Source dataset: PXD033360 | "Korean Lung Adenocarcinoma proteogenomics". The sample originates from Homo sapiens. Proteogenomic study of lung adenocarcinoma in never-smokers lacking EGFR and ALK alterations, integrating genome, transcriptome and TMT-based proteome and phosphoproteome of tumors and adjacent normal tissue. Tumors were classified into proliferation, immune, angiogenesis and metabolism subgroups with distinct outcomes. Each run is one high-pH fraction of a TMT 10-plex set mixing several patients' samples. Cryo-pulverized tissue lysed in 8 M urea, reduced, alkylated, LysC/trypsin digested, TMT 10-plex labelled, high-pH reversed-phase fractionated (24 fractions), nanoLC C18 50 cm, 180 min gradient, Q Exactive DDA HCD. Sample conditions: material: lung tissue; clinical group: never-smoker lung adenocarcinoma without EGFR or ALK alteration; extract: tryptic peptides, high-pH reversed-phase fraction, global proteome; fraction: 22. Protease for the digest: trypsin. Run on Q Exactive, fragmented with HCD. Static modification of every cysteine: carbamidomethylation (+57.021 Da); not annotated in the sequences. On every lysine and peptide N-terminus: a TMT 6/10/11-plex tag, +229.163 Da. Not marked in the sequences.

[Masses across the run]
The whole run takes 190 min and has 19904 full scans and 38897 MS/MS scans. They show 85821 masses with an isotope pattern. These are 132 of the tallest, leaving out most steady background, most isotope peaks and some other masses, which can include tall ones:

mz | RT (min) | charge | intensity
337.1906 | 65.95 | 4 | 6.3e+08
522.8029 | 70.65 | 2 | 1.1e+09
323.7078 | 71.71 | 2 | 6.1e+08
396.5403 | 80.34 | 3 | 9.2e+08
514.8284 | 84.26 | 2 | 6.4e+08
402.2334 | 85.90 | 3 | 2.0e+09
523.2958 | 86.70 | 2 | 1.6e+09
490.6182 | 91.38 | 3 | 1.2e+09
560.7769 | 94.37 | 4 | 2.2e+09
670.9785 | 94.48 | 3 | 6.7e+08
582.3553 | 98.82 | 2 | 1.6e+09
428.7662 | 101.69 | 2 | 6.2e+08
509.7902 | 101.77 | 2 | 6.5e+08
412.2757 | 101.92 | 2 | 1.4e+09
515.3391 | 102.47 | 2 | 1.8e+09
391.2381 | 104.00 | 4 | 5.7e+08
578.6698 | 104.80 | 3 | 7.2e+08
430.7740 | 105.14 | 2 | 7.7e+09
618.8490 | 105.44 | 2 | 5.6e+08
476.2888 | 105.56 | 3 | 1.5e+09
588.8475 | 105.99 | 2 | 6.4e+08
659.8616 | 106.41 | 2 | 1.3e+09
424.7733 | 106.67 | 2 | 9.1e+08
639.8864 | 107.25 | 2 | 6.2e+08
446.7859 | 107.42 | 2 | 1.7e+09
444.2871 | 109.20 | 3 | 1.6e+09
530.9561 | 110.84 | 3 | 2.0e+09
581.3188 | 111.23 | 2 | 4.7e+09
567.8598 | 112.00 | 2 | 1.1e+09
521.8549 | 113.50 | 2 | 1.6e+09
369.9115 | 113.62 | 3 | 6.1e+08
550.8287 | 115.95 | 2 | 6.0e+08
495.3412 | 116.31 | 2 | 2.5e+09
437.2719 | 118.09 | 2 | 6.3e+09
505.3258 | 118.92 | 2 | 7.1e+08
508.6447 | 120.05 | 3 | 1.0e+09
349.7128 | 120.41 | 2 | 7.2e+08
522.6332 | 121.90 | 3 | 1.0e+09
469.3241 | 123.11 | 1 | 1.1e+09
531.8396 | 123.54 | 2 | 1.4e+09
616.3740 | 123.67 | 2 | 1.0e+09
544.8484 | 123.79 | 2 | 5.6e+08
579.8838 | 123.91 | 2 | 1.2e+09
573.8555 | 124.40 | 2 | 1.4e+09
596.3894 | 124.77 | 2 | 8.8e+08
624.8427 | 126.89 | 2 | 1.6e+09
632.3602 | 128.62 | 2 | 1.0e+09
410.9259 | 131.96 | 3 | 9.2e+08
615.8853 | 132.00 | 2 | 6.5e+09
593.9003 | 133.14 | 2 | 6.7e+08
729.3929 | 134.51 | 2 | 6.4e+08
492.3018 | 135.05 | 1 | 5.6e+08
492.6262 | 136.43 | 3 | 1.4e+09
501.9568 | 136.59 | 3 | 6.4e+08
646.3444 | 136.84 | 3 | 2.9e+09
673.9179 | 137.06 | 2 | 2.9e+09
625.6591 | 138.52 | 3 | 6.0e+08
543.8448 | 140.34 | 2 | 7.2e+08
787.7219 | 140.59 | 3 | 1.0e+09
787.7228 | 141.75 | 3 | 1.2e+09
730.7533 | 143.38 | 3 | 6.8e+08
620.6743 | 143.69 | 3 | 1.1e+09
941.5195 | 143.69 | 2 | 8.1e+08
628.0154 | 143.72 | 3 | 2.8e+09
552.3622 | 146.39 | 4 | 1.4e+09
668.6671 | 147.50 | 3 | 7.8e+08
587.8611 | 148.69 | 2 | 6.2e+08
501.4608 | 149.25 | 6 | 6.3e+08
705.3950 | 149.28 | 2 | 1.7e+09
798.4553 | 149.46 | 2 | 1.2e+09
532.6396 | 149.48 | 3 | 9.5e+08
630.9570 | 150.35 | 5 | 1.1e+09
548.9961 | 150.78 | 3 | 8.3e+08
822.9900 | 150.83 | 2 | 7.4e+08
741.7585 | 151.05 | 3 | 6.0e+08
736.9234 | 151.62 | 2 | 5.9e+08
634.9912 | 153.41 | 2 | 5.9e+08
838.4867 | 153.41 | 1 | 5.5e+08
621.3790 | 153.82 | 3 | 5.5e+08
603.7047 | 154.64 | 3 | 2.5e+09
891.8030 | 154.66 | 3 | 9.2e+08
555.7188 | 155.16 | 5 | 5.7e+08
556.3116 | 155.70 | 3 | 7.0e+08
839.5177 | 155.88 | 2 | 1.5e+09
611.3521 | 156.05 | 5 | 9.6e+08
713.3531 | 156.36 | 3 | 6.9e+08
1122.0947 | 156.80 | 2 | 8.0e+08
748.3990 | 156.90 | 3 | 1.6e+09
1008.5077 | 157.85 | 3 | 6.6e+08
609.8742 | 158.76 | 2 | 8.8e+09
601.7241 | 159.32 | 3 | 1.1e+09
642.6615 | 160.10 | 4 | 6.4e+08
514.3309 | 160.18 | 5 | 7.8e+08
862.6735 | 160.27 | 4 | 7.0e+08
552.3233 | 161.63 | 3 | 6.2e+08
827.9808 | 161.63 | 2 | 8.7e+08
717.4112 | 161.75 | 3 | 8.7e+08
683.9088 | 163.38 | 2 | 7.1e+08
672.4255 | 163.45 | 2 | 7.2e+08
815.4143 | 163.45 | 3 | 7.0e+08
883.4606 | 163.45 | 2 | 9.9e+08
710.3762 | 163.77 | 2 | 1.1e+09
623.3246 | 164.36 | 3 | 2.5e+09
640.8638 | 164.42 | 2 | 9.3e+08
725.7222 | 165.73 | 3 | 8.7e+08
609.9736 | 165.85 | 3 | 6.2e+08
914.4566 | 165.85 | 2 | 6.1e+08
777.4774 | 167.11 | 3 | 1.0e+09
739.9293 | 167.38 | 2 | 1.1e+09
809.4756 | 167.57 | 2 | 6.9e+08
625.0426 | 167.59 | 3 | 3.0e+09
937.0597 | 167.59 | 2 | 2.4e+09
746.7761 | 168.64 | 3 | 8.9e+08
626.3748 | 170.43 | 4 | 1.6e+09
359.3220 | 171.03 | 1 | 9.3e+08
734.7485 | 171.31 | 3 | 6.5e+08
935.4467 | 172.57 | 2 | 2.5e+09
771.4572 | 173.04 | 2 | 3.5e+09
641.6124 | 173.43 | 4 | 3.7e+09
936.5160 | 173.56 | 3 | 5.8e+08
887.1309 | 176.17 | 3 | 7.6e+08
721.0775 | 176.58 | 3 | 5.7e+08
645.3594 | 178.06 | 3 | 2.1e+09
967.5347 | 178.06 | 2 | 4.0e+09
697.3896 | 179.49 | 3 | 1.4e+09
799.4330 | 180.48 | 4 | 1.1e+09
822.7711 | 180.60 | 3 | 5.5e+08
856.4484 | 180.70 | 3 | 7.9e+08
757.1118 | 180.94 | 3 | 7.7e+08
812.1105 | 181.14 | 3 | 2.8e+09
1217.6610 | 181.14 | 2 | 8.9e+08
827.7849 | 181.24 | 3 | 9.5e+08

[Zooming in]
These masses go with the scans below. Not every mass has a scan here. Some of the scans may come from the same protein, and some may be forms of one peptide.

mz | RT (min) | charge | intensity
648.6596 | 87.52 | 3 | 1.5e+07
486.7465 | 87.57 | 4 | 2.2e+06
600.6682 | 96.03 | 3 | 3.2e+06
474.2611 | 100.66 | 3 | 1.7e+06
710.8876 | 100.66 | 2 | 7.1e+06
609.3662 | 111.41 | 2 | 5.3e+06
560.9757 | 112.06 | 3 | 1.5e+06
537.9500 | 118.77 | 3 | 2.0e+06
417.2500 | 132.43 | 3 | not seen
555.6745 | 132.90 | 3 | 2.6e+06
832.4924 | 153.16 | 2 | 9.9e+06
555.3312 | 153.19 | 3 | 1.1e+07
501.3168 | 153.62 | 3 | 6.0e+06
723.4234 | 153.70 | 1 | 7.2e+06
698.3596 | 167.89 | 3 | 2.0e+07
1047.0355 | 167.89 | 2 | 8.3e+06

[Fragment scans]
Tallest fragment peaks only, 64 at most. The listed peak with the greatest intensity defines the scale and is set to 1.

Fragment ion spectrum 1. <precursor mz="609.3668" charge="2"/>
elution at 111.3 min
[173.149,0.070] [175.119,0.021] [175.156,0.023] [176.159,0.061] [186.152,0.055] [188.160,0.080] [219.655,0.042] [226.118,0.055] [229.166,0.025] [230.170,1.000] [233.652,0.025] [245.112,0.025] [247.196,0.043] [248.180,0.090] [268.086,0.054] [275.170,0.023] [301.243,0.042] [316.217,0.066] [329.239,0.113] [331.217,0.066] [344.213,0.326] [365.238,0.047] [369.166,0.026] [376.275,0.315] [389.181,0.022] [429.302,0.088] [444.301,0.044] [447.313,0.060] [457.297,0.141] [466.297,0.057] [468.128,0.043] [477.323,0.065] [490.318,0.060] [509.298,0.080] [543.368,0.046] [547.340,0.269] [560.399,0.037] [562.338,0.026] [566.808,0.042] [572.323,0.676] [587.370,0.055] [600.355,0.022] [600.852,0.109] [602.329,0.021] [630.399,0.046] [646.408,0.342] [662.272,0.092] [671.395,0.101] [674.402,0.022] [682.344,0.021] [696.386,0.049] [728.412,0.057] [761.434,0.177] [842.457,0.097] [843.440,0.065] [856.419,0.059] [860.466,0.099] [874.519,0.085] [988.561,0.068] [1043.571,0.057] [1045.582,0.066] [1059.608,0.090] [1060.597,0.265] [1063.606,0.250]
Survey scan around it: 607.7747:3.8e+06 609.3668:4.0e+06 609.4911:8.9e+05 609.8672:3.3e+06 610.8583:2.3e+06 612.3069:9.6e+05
Peptide matches:
1. NLDVGNK (prob. 99%)
Interpreted peaks:
230.17 intact tag
316.22 a1
344.21 b1
376.28 y1
429.30 a2
457.30 b2
490.32 y2
547.34 y3
572.32 b3
600.36 precursor-H2O++
600.85 precursor-NH3++
646.41 y4
671.40 b4
728.41 b5
761.43 y5
842.46 b6
874.52 y6

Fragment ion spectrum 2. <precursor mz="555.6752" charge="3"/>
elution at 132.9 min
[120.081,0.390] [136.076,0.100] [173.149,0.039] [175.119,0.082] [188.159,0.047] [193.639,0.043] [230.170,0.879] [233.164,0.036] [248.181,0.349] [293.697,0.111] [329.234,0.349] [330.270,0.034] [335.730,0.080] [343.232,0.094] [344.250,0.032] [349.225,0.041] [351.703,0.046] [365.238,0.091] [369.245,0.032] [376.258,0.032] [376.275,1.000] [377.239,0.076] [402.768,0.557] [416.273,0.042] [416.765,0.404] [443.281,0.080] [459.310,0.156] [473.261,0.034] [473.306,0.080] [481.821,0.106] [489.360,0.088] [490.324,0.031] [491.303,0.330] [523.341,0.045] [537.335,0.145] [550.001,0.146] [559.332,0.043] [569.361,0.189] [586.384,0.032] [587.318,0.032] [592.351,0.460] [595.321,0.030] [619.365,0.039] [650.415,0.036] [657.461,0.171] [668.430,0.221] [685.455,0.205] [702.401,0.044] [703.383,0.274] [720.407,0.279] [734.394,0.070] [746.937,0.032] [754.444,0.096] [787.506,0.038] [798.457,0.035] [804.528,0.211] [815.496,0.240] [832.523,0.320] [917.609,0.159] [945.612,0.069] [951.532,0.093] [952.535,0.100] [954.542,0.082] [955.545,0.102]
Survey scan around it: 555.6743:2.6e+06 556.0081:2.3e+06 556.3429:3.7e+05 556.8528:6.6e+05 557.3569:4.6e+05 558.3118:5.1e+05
Peptide matches:
1. RISVFIQTDK (prob. 99%)
Interpreted peaks:
120.08 Imm-F
193.64 b1++
230.17 intact tag
293.70 b3++
343.23 b4++
351.70 y4-H2O++
376.28 y1
416.77 b5++
473.31 b6++
491.30 y2
537.34 b7++
550.00 precursor-NH3+++
569.36 b3-NH3
586.38 b3
592.35 y3
657.46 a4
668.43 b4-NH3
685.46 b4
702.40 y4-H2O
703.38 y4-NH3
720.41 y4
804.53 a5
815.50 b5-NH3
832.52 b5
917.61 a6
945.61 b6

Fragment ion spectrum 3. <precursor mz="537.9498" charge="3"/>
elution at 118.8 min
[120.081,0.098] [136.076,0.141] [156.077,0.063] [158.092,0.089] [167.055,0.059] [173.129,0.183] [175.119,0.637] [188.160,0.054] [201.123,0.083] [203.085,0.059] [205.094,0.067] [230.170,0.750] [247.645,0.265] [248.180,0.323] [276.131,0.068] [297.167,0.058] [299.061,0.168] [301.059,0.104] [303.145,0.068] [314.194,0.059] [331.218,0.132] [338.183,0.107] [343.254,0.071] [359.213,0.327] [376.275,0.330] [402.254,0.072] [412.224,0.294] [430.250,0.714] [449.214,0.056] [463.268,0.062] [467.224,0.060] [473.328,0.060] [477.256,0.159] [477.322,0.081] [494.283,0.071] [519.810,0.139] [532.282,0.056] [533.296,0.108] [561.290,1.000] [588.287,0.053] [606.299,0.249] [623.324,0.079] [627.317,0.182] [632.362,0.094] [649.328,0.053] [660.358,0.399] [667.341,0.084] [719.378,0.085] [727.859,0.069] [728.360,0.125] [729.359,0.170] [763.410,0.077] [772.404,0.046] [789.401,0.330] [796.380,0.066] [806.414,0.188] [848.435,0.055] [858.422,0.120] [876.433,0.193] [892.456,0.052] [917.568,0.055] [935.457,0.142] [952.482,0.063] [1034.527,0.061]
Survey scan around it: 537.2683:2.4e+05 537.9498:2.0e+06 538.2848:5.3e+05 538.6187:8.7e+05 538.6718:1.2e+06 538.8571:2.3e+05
Peptide matches:
1. EAMVESIEYRR (prob. 99%)
Interpreted peaks:
136.08 Imm-Y
158.09 y1-NH3
173.13 internal-SI-CO
175.12 y1
201.12 internal-SI
203.09 internal-AM
230.17 intact tag
247.65 y3++
314.19 y2-NH3
331.22 y2
359.21 b1
402.25 a2
412.22 y6++
430.25 b2
449.21 internal-EYR
477.26 y3-NH3
494.28 y3
533.30 a3
561.29 b3
606.30 y4-NH3
623.32 y4
627.32 y10++
632.36 a4
660.36 b4
789.40 b5
806.41 y6-NH3
848.44 a6
858.42 b6-H2O
876.43 b6
935.46 y7-NH3
952.48 y7
1034.53 y8-NH3

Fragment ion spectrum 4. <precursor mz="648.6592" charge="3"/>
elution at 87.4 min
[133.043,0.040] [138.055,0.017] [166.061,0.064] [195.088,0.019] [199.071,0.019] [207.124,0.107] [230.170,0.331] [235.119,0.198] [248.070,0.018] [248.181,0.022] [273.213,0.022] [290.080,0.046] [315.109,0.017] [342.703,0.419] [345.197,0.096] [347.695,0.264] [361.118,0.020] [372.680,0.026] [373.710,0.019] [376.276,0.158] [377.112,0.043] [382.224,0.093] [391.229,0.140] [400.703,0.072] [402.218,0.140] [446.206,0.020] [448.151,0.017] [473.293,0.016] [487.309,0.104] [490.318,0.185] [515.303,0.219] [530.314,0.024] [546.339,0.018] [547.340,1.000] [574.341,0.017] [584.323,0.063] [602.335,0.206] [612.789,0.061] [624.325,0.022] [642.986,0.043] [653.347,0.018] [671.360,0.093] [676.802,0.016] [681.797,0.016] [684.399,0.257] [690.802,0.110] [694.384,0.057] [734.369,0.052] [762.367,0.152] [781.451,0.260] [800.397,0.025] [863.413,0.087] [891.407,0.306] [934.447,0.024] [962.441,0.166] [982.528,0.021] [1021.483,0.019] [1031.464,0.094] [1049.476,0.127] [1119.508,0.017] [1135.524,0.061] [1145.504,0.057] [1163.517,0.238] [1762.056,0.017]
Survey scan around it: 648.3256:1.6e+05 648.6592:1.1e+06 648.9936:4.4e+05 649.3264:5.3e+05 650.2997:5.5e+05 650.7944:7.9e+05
Peptide matches:
1. DGISCEASNPHGNK (prob. 99%)
Interpreted peaks:
133.04 Imm-C(cam)
195.09 internal-HG
207.12 internal-PH-CO
230.17 intact tag
235.12 internal-PH
248.07 internal-SC
290.08 internal-CE
342.70 y4++
345.20 b1
361.12 internal-CEA
376.28 y1
377.11 internal-SCE
391.23 y5++
402.22 b2
448.15 internal-SCEA
473.29 y2-NH3
487.31 a3
490.32 y2
515.30 b3
530.31 y3-NH3
547.34 y3
574.34 a4
584.32 b4-H2O
602.34 b4
642.99 precursor-NH3+++
684.40 y4
690.80 b11-NH3++
734.37 a5
762.37 b5
781.45 y5
800.40 y13++
863.41 a6
891.41 b6
934.45 a7
962.44 b7
982.53 y7
1021.48 a8
1031.46 b8-H2O
1049.48 b8
1135.52 a9
1145.50 b9-H2O
1163.52 b9

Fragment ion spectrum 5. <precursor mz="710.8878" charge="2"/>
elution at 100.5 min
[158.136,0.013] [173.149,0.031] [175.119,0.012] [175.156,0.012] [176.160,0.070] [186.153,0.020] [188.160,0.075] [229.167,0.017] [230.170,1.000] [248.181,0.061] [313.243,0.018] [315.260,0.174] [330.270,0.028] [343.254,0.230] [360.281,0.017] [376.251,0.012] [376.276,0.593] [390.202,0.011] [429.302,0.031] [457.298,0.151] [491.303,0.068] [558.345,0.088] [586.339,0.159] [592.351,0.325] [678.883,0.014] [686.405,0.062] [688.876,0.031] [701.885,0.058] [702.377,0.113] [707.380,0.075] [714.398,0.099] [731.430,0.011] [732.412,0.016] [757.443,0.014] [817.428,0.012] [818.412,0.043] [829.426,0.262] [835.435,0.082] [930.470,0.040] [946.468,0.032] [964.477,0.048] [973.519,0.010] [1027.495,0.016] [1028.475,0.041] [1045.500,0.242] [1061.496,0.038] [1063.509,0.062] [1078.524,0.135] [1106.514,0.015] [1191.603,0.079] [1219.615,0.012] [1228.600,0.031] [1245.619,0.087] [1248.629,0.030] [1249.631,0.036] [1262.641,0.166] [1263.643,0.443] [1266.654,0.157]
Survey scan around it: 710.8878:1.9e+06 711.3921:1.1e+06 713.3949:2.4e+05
Peptide matches:
1. LNEQDTDK (prob. 99%)
Interpreted peaks:
230.17 intact tag
315.26 a1
343.25 b1
376.28 y1
429.30 a2
457.30 b2
491.30 y2
558.35 a3
586.34 b3
592.35 y3
686.41 a4
701.89 precursor-H2O++
702.38 precursor-NH3++
707.38 y4
714.40 b4
817.43 y5-H2O
818.41 y5-NH3
829.43 b5
835.44 y5
930.47 b6
946.47 y6-H2O
964.48 y6
1027.50 b7-H2O
1028.48 b7-NH3
1045.50 b7
1061.50 y7-NH3
1078.52 y7

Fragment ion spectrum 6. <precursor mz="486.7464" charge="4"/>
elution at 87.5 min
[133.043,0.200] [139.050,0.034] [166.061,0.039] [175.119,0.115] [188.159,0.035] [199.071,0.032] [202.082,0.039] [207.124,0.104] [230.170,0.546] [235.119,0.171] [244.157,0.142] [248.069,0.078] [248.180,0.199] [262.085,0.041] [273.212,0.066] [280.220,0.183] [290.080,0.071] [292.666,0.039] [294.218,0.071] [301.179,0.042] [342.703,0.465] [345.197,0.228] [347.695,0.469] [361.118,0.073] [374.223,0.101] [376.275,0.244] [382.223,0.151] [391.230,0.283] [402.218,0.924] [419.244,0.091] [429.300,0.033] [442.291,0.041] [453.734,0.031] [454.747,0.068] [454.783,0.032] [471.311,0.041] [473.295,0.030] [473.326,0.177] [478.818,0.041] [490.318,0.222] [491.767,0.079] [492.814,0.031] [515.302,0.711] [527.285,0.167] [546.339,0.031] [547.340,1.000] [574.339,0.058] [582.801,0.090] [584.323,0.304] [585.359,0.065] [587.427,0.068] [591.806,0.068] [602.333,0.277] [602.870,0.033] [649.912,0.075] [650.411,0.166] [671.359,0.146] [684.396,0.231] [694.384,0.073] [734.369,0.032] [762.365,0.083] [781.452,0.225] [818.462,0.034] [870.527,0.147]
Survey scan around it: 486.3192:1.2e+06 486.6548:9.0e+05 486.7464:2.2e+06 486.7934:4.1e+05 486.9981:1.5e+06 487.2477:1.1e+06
The same neutral mass as scan 4, at another charge and at about the same time. Shared peaks include that scan's b5, y1, y2, y3, y4, y4++, y5 and y5++.
Peptide matches:
1. DGISCEASNPHGNK (prob. 99%)
Interpreted peaks:
133.04 Imm-C(cam)
202.08 internal-SN
207.12 internal-PH-CO
230.17 intact tag
235.12 internal-PH
248.07 internal-SC
262.09 internal-CE-CO
290.08 internal-CE
342.70 y4++
345.20 b1
361.12 internal-CEA
374.22 a2
376.28 y1
391.23 y5++
402.22 b2
473.30 y2-NH3
490.32 y2
491.77 y7++
515.30 b3
527.29 y8++
547.34 y3
574.34 a4
582.80 y9-H2O++
584.32 b4-H2O
591.81 y9++
602.33 b4
684.40 y4
734.37 a5
762.37 b5
781.45 y5

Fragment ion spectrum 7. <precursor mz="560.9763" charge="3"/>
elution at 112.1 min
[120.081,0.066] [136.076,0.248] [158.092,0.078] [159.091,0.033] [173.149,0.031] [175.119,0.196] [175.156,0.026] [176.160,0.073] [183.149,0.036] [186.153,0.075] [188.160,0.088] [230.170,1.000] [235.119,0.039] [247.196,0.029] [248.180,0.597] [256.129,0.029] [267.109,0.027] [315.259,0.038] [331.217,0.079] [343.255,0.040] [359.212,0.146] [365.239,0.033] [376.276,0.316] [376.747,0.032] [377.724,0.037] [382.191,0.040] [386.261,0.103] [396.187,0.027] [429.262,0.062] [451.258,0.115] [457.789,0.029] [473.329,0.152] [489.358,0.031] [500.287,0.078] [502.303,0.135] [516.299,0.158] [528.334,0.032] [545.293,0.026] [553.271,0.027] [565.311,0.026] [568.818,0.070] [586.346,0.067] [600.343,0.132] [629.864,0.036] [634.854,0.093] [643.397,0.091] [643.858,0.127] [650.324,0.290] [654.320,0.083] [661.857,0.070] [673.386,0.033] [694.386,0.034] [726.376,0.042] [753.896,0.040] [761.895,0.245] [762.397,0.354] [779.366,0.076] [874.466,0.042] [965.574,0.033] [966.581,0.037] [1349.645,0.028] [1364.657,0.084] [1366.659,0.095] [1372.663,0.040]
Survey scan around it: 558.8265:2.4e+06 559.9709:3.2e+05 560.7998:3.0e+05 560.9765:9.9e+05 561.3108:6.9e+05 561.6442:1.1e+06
Peptide matches:
1. EWKEPASYGR (prob. 99%)
Interpreted peaks:
136.08 Imm-Y
158.09 y1-NH3
159.09 Imm-W
175.12 y1
230.17 intact tag
256.13 internal-PAS
331.22 a1
359.21 b1
516.30 b4++
545.29 b2
553.27 y5
568.82 y8++
600.34 b6++
634.85 b7-H2O++
643.86 b7++
650.32 y6
661.86 y9++
673.39 internal-WKE
753.90 b9++
779.37 y7

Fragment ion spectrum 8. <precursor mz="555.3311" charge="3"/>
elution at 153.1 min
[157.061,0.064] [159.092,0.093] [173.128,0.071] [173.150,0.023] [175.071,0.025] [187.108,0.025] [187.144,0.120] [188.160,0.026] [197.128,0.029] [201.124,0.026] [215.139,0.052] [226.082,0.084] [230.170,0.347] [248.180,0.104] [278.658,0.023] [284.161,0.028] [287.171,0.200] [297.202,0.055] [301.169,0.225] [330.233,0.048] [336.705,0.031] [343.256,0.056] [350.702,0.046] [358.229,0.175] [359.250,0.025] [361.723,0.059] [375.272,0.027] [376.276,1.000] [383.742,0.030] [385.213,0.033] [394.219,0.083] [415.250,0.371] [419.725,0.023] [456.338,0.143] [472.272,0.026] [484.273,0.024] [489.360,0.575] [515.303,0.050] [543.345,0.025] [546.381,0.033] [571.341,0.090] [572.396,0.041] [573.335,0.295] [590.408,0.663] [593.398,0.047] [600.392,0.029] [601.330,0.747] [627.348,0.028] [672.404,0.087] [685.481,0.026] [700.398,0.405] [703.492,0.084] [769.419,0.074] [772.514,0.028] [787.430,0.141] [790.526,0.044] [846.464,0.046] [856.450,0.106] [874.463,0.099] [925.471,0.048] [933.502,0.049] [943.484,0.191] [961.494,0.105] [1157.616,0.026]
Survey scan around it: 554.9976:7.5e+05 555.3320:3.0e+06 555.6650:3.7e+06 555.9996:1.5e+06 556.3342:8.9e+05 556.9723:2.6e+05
Peptide matches:
1. QGWVSSSLTLK (prob. 99%)
Interpreted peaks:
157.06 internal-SS-H2O
159.09 Imm-W
173.13 internal-SL-CO
175.07 internal-SS
187.11 internal-VS
187.14 internal-LT-CO
197.13 internal-LT-H2O
201.12 internal-SL
215.14 internal-LT
230.17 intact tag
330.23 a1
358.23 b1
359.25 y1-NH3
376.28 y1
415.25 b2
489.36 y2
572.40 y3-H2O
573.34 a3
590.41 y3
601.33 b3
672.40 a4
685.48 y4-H2O
700.40 b4
703.49 y4
769.42 b5-H2O
772.51 y5-H2O
787.43 b5
790.53 y5
846.46 a6
856.45 b6-H2O
874.46 b6
933.50 a7
943.48 b7-H2O
961.49 b7
1157.62 b9-H2O

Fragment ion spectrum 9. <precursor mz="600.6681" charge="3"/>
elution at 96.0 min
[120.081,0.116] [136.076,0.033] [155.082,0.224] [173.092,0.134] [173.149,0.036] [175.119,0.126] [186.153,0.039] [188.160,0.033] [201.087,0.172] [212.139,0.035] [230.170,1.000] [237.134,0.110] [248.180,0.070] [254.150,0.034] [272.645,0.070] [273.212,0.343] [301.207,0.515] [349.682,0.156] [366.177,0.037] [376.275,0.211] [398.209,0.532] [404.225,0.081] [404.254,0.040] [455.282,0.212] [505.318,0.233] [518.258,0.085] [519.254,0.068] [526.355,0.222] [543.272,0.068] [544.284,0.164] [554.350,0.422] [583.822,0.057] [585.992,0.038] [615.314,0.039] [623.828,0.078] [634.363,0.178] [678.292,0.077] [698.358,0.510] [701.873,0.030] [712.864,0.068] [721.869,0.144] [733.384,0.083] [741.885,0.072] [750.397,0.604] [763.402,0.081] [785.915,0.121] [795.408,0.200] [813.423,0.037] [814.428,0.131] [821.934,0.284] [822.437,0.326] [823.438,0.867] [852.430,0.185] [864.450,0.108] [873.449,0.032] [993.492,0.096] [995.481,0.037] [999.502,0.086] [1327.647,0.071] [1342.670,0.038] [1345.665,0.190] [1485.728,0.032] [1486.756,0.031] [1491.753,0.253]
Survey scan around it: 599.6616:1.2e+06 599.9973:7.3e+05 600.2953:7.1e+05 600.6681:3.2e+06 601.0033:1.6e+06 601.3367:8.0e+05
Peptide matches:
1. APGVPRETEEEK (prob. 99%)
Interpreted peaks:
230.17 intact tag
254.15 internal-PGV
273.21 a1
301.21 b1
376.28 y1
404.25 b6++
455.28 b3
505.32 y2
526.36 a4
554.35 b4
583.82 b9++
615.31 y8-NH3++
623.83 y8++
634.36 y3
701.87 y10++
712.86 b11++
741.89 y11-NH3++
750.40 y11++
763.40 y4
864.45 y5
993.49 y6

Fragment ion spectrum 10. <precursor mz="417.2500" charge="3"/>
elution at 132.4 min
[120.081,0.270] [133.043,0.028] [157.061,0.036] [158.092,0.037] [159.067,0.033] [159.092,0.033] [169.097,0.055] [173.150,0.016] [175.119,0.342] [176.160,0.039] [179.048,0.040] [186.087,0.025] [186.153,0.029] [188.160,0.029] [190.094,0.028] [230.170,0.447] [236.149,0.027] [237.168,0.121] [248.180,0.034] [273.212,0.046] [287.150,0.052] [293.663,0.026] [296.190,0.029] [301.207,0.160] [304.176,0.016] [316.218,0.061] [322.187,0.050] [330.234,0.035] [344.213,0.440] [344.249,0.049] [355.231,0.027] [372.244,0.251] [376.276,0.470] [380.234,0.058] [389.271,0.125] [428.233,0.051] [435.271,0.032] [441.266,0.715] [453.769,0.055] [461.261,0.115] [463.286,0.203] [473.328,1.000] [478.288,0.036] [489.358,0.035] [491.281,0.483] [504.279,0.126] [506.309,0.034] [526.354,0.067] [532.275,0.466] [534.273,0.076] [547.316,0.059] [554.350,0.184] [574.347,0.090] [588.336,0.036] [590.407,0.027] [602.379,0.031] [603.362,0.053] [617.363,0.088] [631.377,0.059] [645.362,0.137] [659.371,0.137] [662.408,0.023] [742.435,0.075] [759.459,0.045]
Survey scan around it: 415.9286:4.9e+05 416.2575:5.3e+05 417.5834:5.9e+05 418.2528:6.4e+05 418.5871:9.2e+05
Peptide matches:
1. NFPAIFRR (prob. 98%)
Interpreted peaks:
120.08 Imm-F
158.09 y1-NH3
175.12 y1
230.17 intact tag
296.19 y4++
316.22 a1
344.21 b1
380.23 y6++
453.77 y7++
461.26 y3-NH3
463.29 a2
478.29 y3
491.28 b2
574.35 y4-NH3
588.34 b3
631.38 a4
659.37 b4
662.41 y5
742.44 y6-NH3
759.46 y6

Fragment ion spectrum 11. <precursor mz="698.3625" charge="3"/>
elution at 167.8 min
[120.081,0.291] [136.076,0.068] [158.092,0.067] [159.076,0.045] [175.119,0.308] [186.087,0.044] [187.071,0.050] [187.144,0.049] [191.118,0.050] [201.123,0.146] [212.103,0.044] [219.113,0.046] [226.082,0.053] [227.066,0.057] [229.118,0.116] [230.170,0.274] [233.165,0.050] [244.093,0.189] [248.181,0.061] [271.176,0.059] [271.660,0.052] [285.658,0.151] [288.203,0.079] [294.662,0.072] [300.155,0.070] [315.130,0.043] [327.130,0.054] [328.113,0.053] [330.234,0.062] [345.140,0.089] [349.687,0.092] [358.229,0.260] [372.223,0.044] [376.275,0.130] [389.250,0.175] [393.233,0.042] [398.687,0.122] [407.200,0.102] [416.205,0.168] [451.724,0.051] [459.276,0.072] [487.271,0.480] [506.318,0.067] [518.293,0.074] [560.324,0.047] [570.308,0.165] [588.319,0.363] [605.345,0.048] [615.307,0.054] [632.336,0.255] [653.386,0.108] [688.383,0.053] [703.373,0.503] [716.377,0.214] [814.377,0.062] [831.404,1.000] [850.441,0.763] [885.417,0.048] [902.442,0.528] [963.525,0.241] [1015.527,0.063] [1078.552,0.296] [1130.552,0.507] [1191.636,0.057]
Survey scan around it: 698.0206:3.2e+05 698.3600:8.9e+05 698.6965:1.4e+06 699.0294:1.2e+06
Peptide matches:
1. QETQDALDIFANETLR (prob. 99%)
Interpreted peaks:
120.08 Imm-F
158.09 y1-NH3
159.08 internal-DA-CO
175.12 y1
186.09 internal-AN
187.07 internal-DA
191.12 internal-FA-CO
201.12 internal-LD-CO
219.11 internal-FA
229.12 internal-LD
230.17 intact tag
244.09 internal-QD
271.18 y2-NH3
288.20 y2
300.16 internal-DAL
315.13 internal-QDA
327.13 internal-TQD-H2O
330.23 a1
345.14 internal-TQD
358.23 b1
372.22 y3-NH3
389.25 y3
459.28 a2
487.27 b2
518.29 y4
560.32 a3
570.31 b3-H2O
588.32 b3
615.31 y5-NH3
632.34 y5
688.38 a4
703.37 y6
716.38 b4
814.38 b5-NH3
831.40 b5
850.44 y7
885.42 b6-NH3
902.44 b6
963.53 y8
1015.53 b7
1078.55 y9
1130.55 b8
1191.64 y10

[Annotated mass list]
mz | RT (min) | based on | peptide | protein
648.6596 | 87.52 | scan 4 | DGISCEASNPHGNK | BCAM
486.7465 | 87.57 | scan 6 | DGISCEASNPHGNK | BCAM
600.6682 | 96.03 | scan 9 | APGVPRETEEEK | PLA2G4A
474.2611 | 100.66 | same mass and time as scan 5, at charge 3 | LNEQDTDK | PLEKHA6
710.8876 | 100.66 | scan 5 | LNEQDTDK | PLEKHA6
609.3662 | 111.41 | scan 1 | NLDVGNK | SULF1
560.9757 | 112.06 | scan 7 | EWKEPASYGR | PLEKHA6
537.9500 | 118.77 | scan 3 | EAMVESIEYRR | PLA2G4A
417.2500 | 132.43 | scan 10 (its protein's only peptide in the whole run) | NFPAIFRR | METTL1 (rests on one peptide)
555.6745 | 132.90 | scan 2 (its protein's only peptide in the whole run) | RISVFIQTDK | CD109 (rests on one peptide)
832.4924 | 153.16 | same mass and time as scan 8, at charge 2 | QGWVSSSLTLK | BCAM
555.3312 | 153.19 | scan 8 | QGWVSSSLTLK | BCAM
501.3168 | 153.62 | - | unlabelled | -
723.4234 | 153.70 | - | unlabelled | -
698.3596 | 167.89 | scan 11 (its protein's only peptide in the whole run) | QETQDALDIFANETLR | ATP8B1 (rests on one peptide)
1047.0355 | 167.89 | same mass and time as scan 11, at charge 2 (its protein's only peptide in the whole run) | QETQDALDIFANETLR | ATP8B1 (rests on one peptide)

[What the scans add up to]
- Scans 3 and 9: 2 peptides of Cytosolic phospholipase A2 (PLA2G4A, P47712). These scans cover residues 652-663 and 710-720 of its 749 residues.
- Scans 4, 6 and 8: 2 peptides of Basal cell adhesion molecule (BCAM, P50895). These scans cover residues 500-510 and 518-531 of its 628 residues.
- Scans 5 and 7: 2 peptides of Pleckstrin homology domain-containing family A member 6 (PLEKHA6, Q9Y2H5). These scans cover residues 408-417 and 525-532 of its 1048 residues.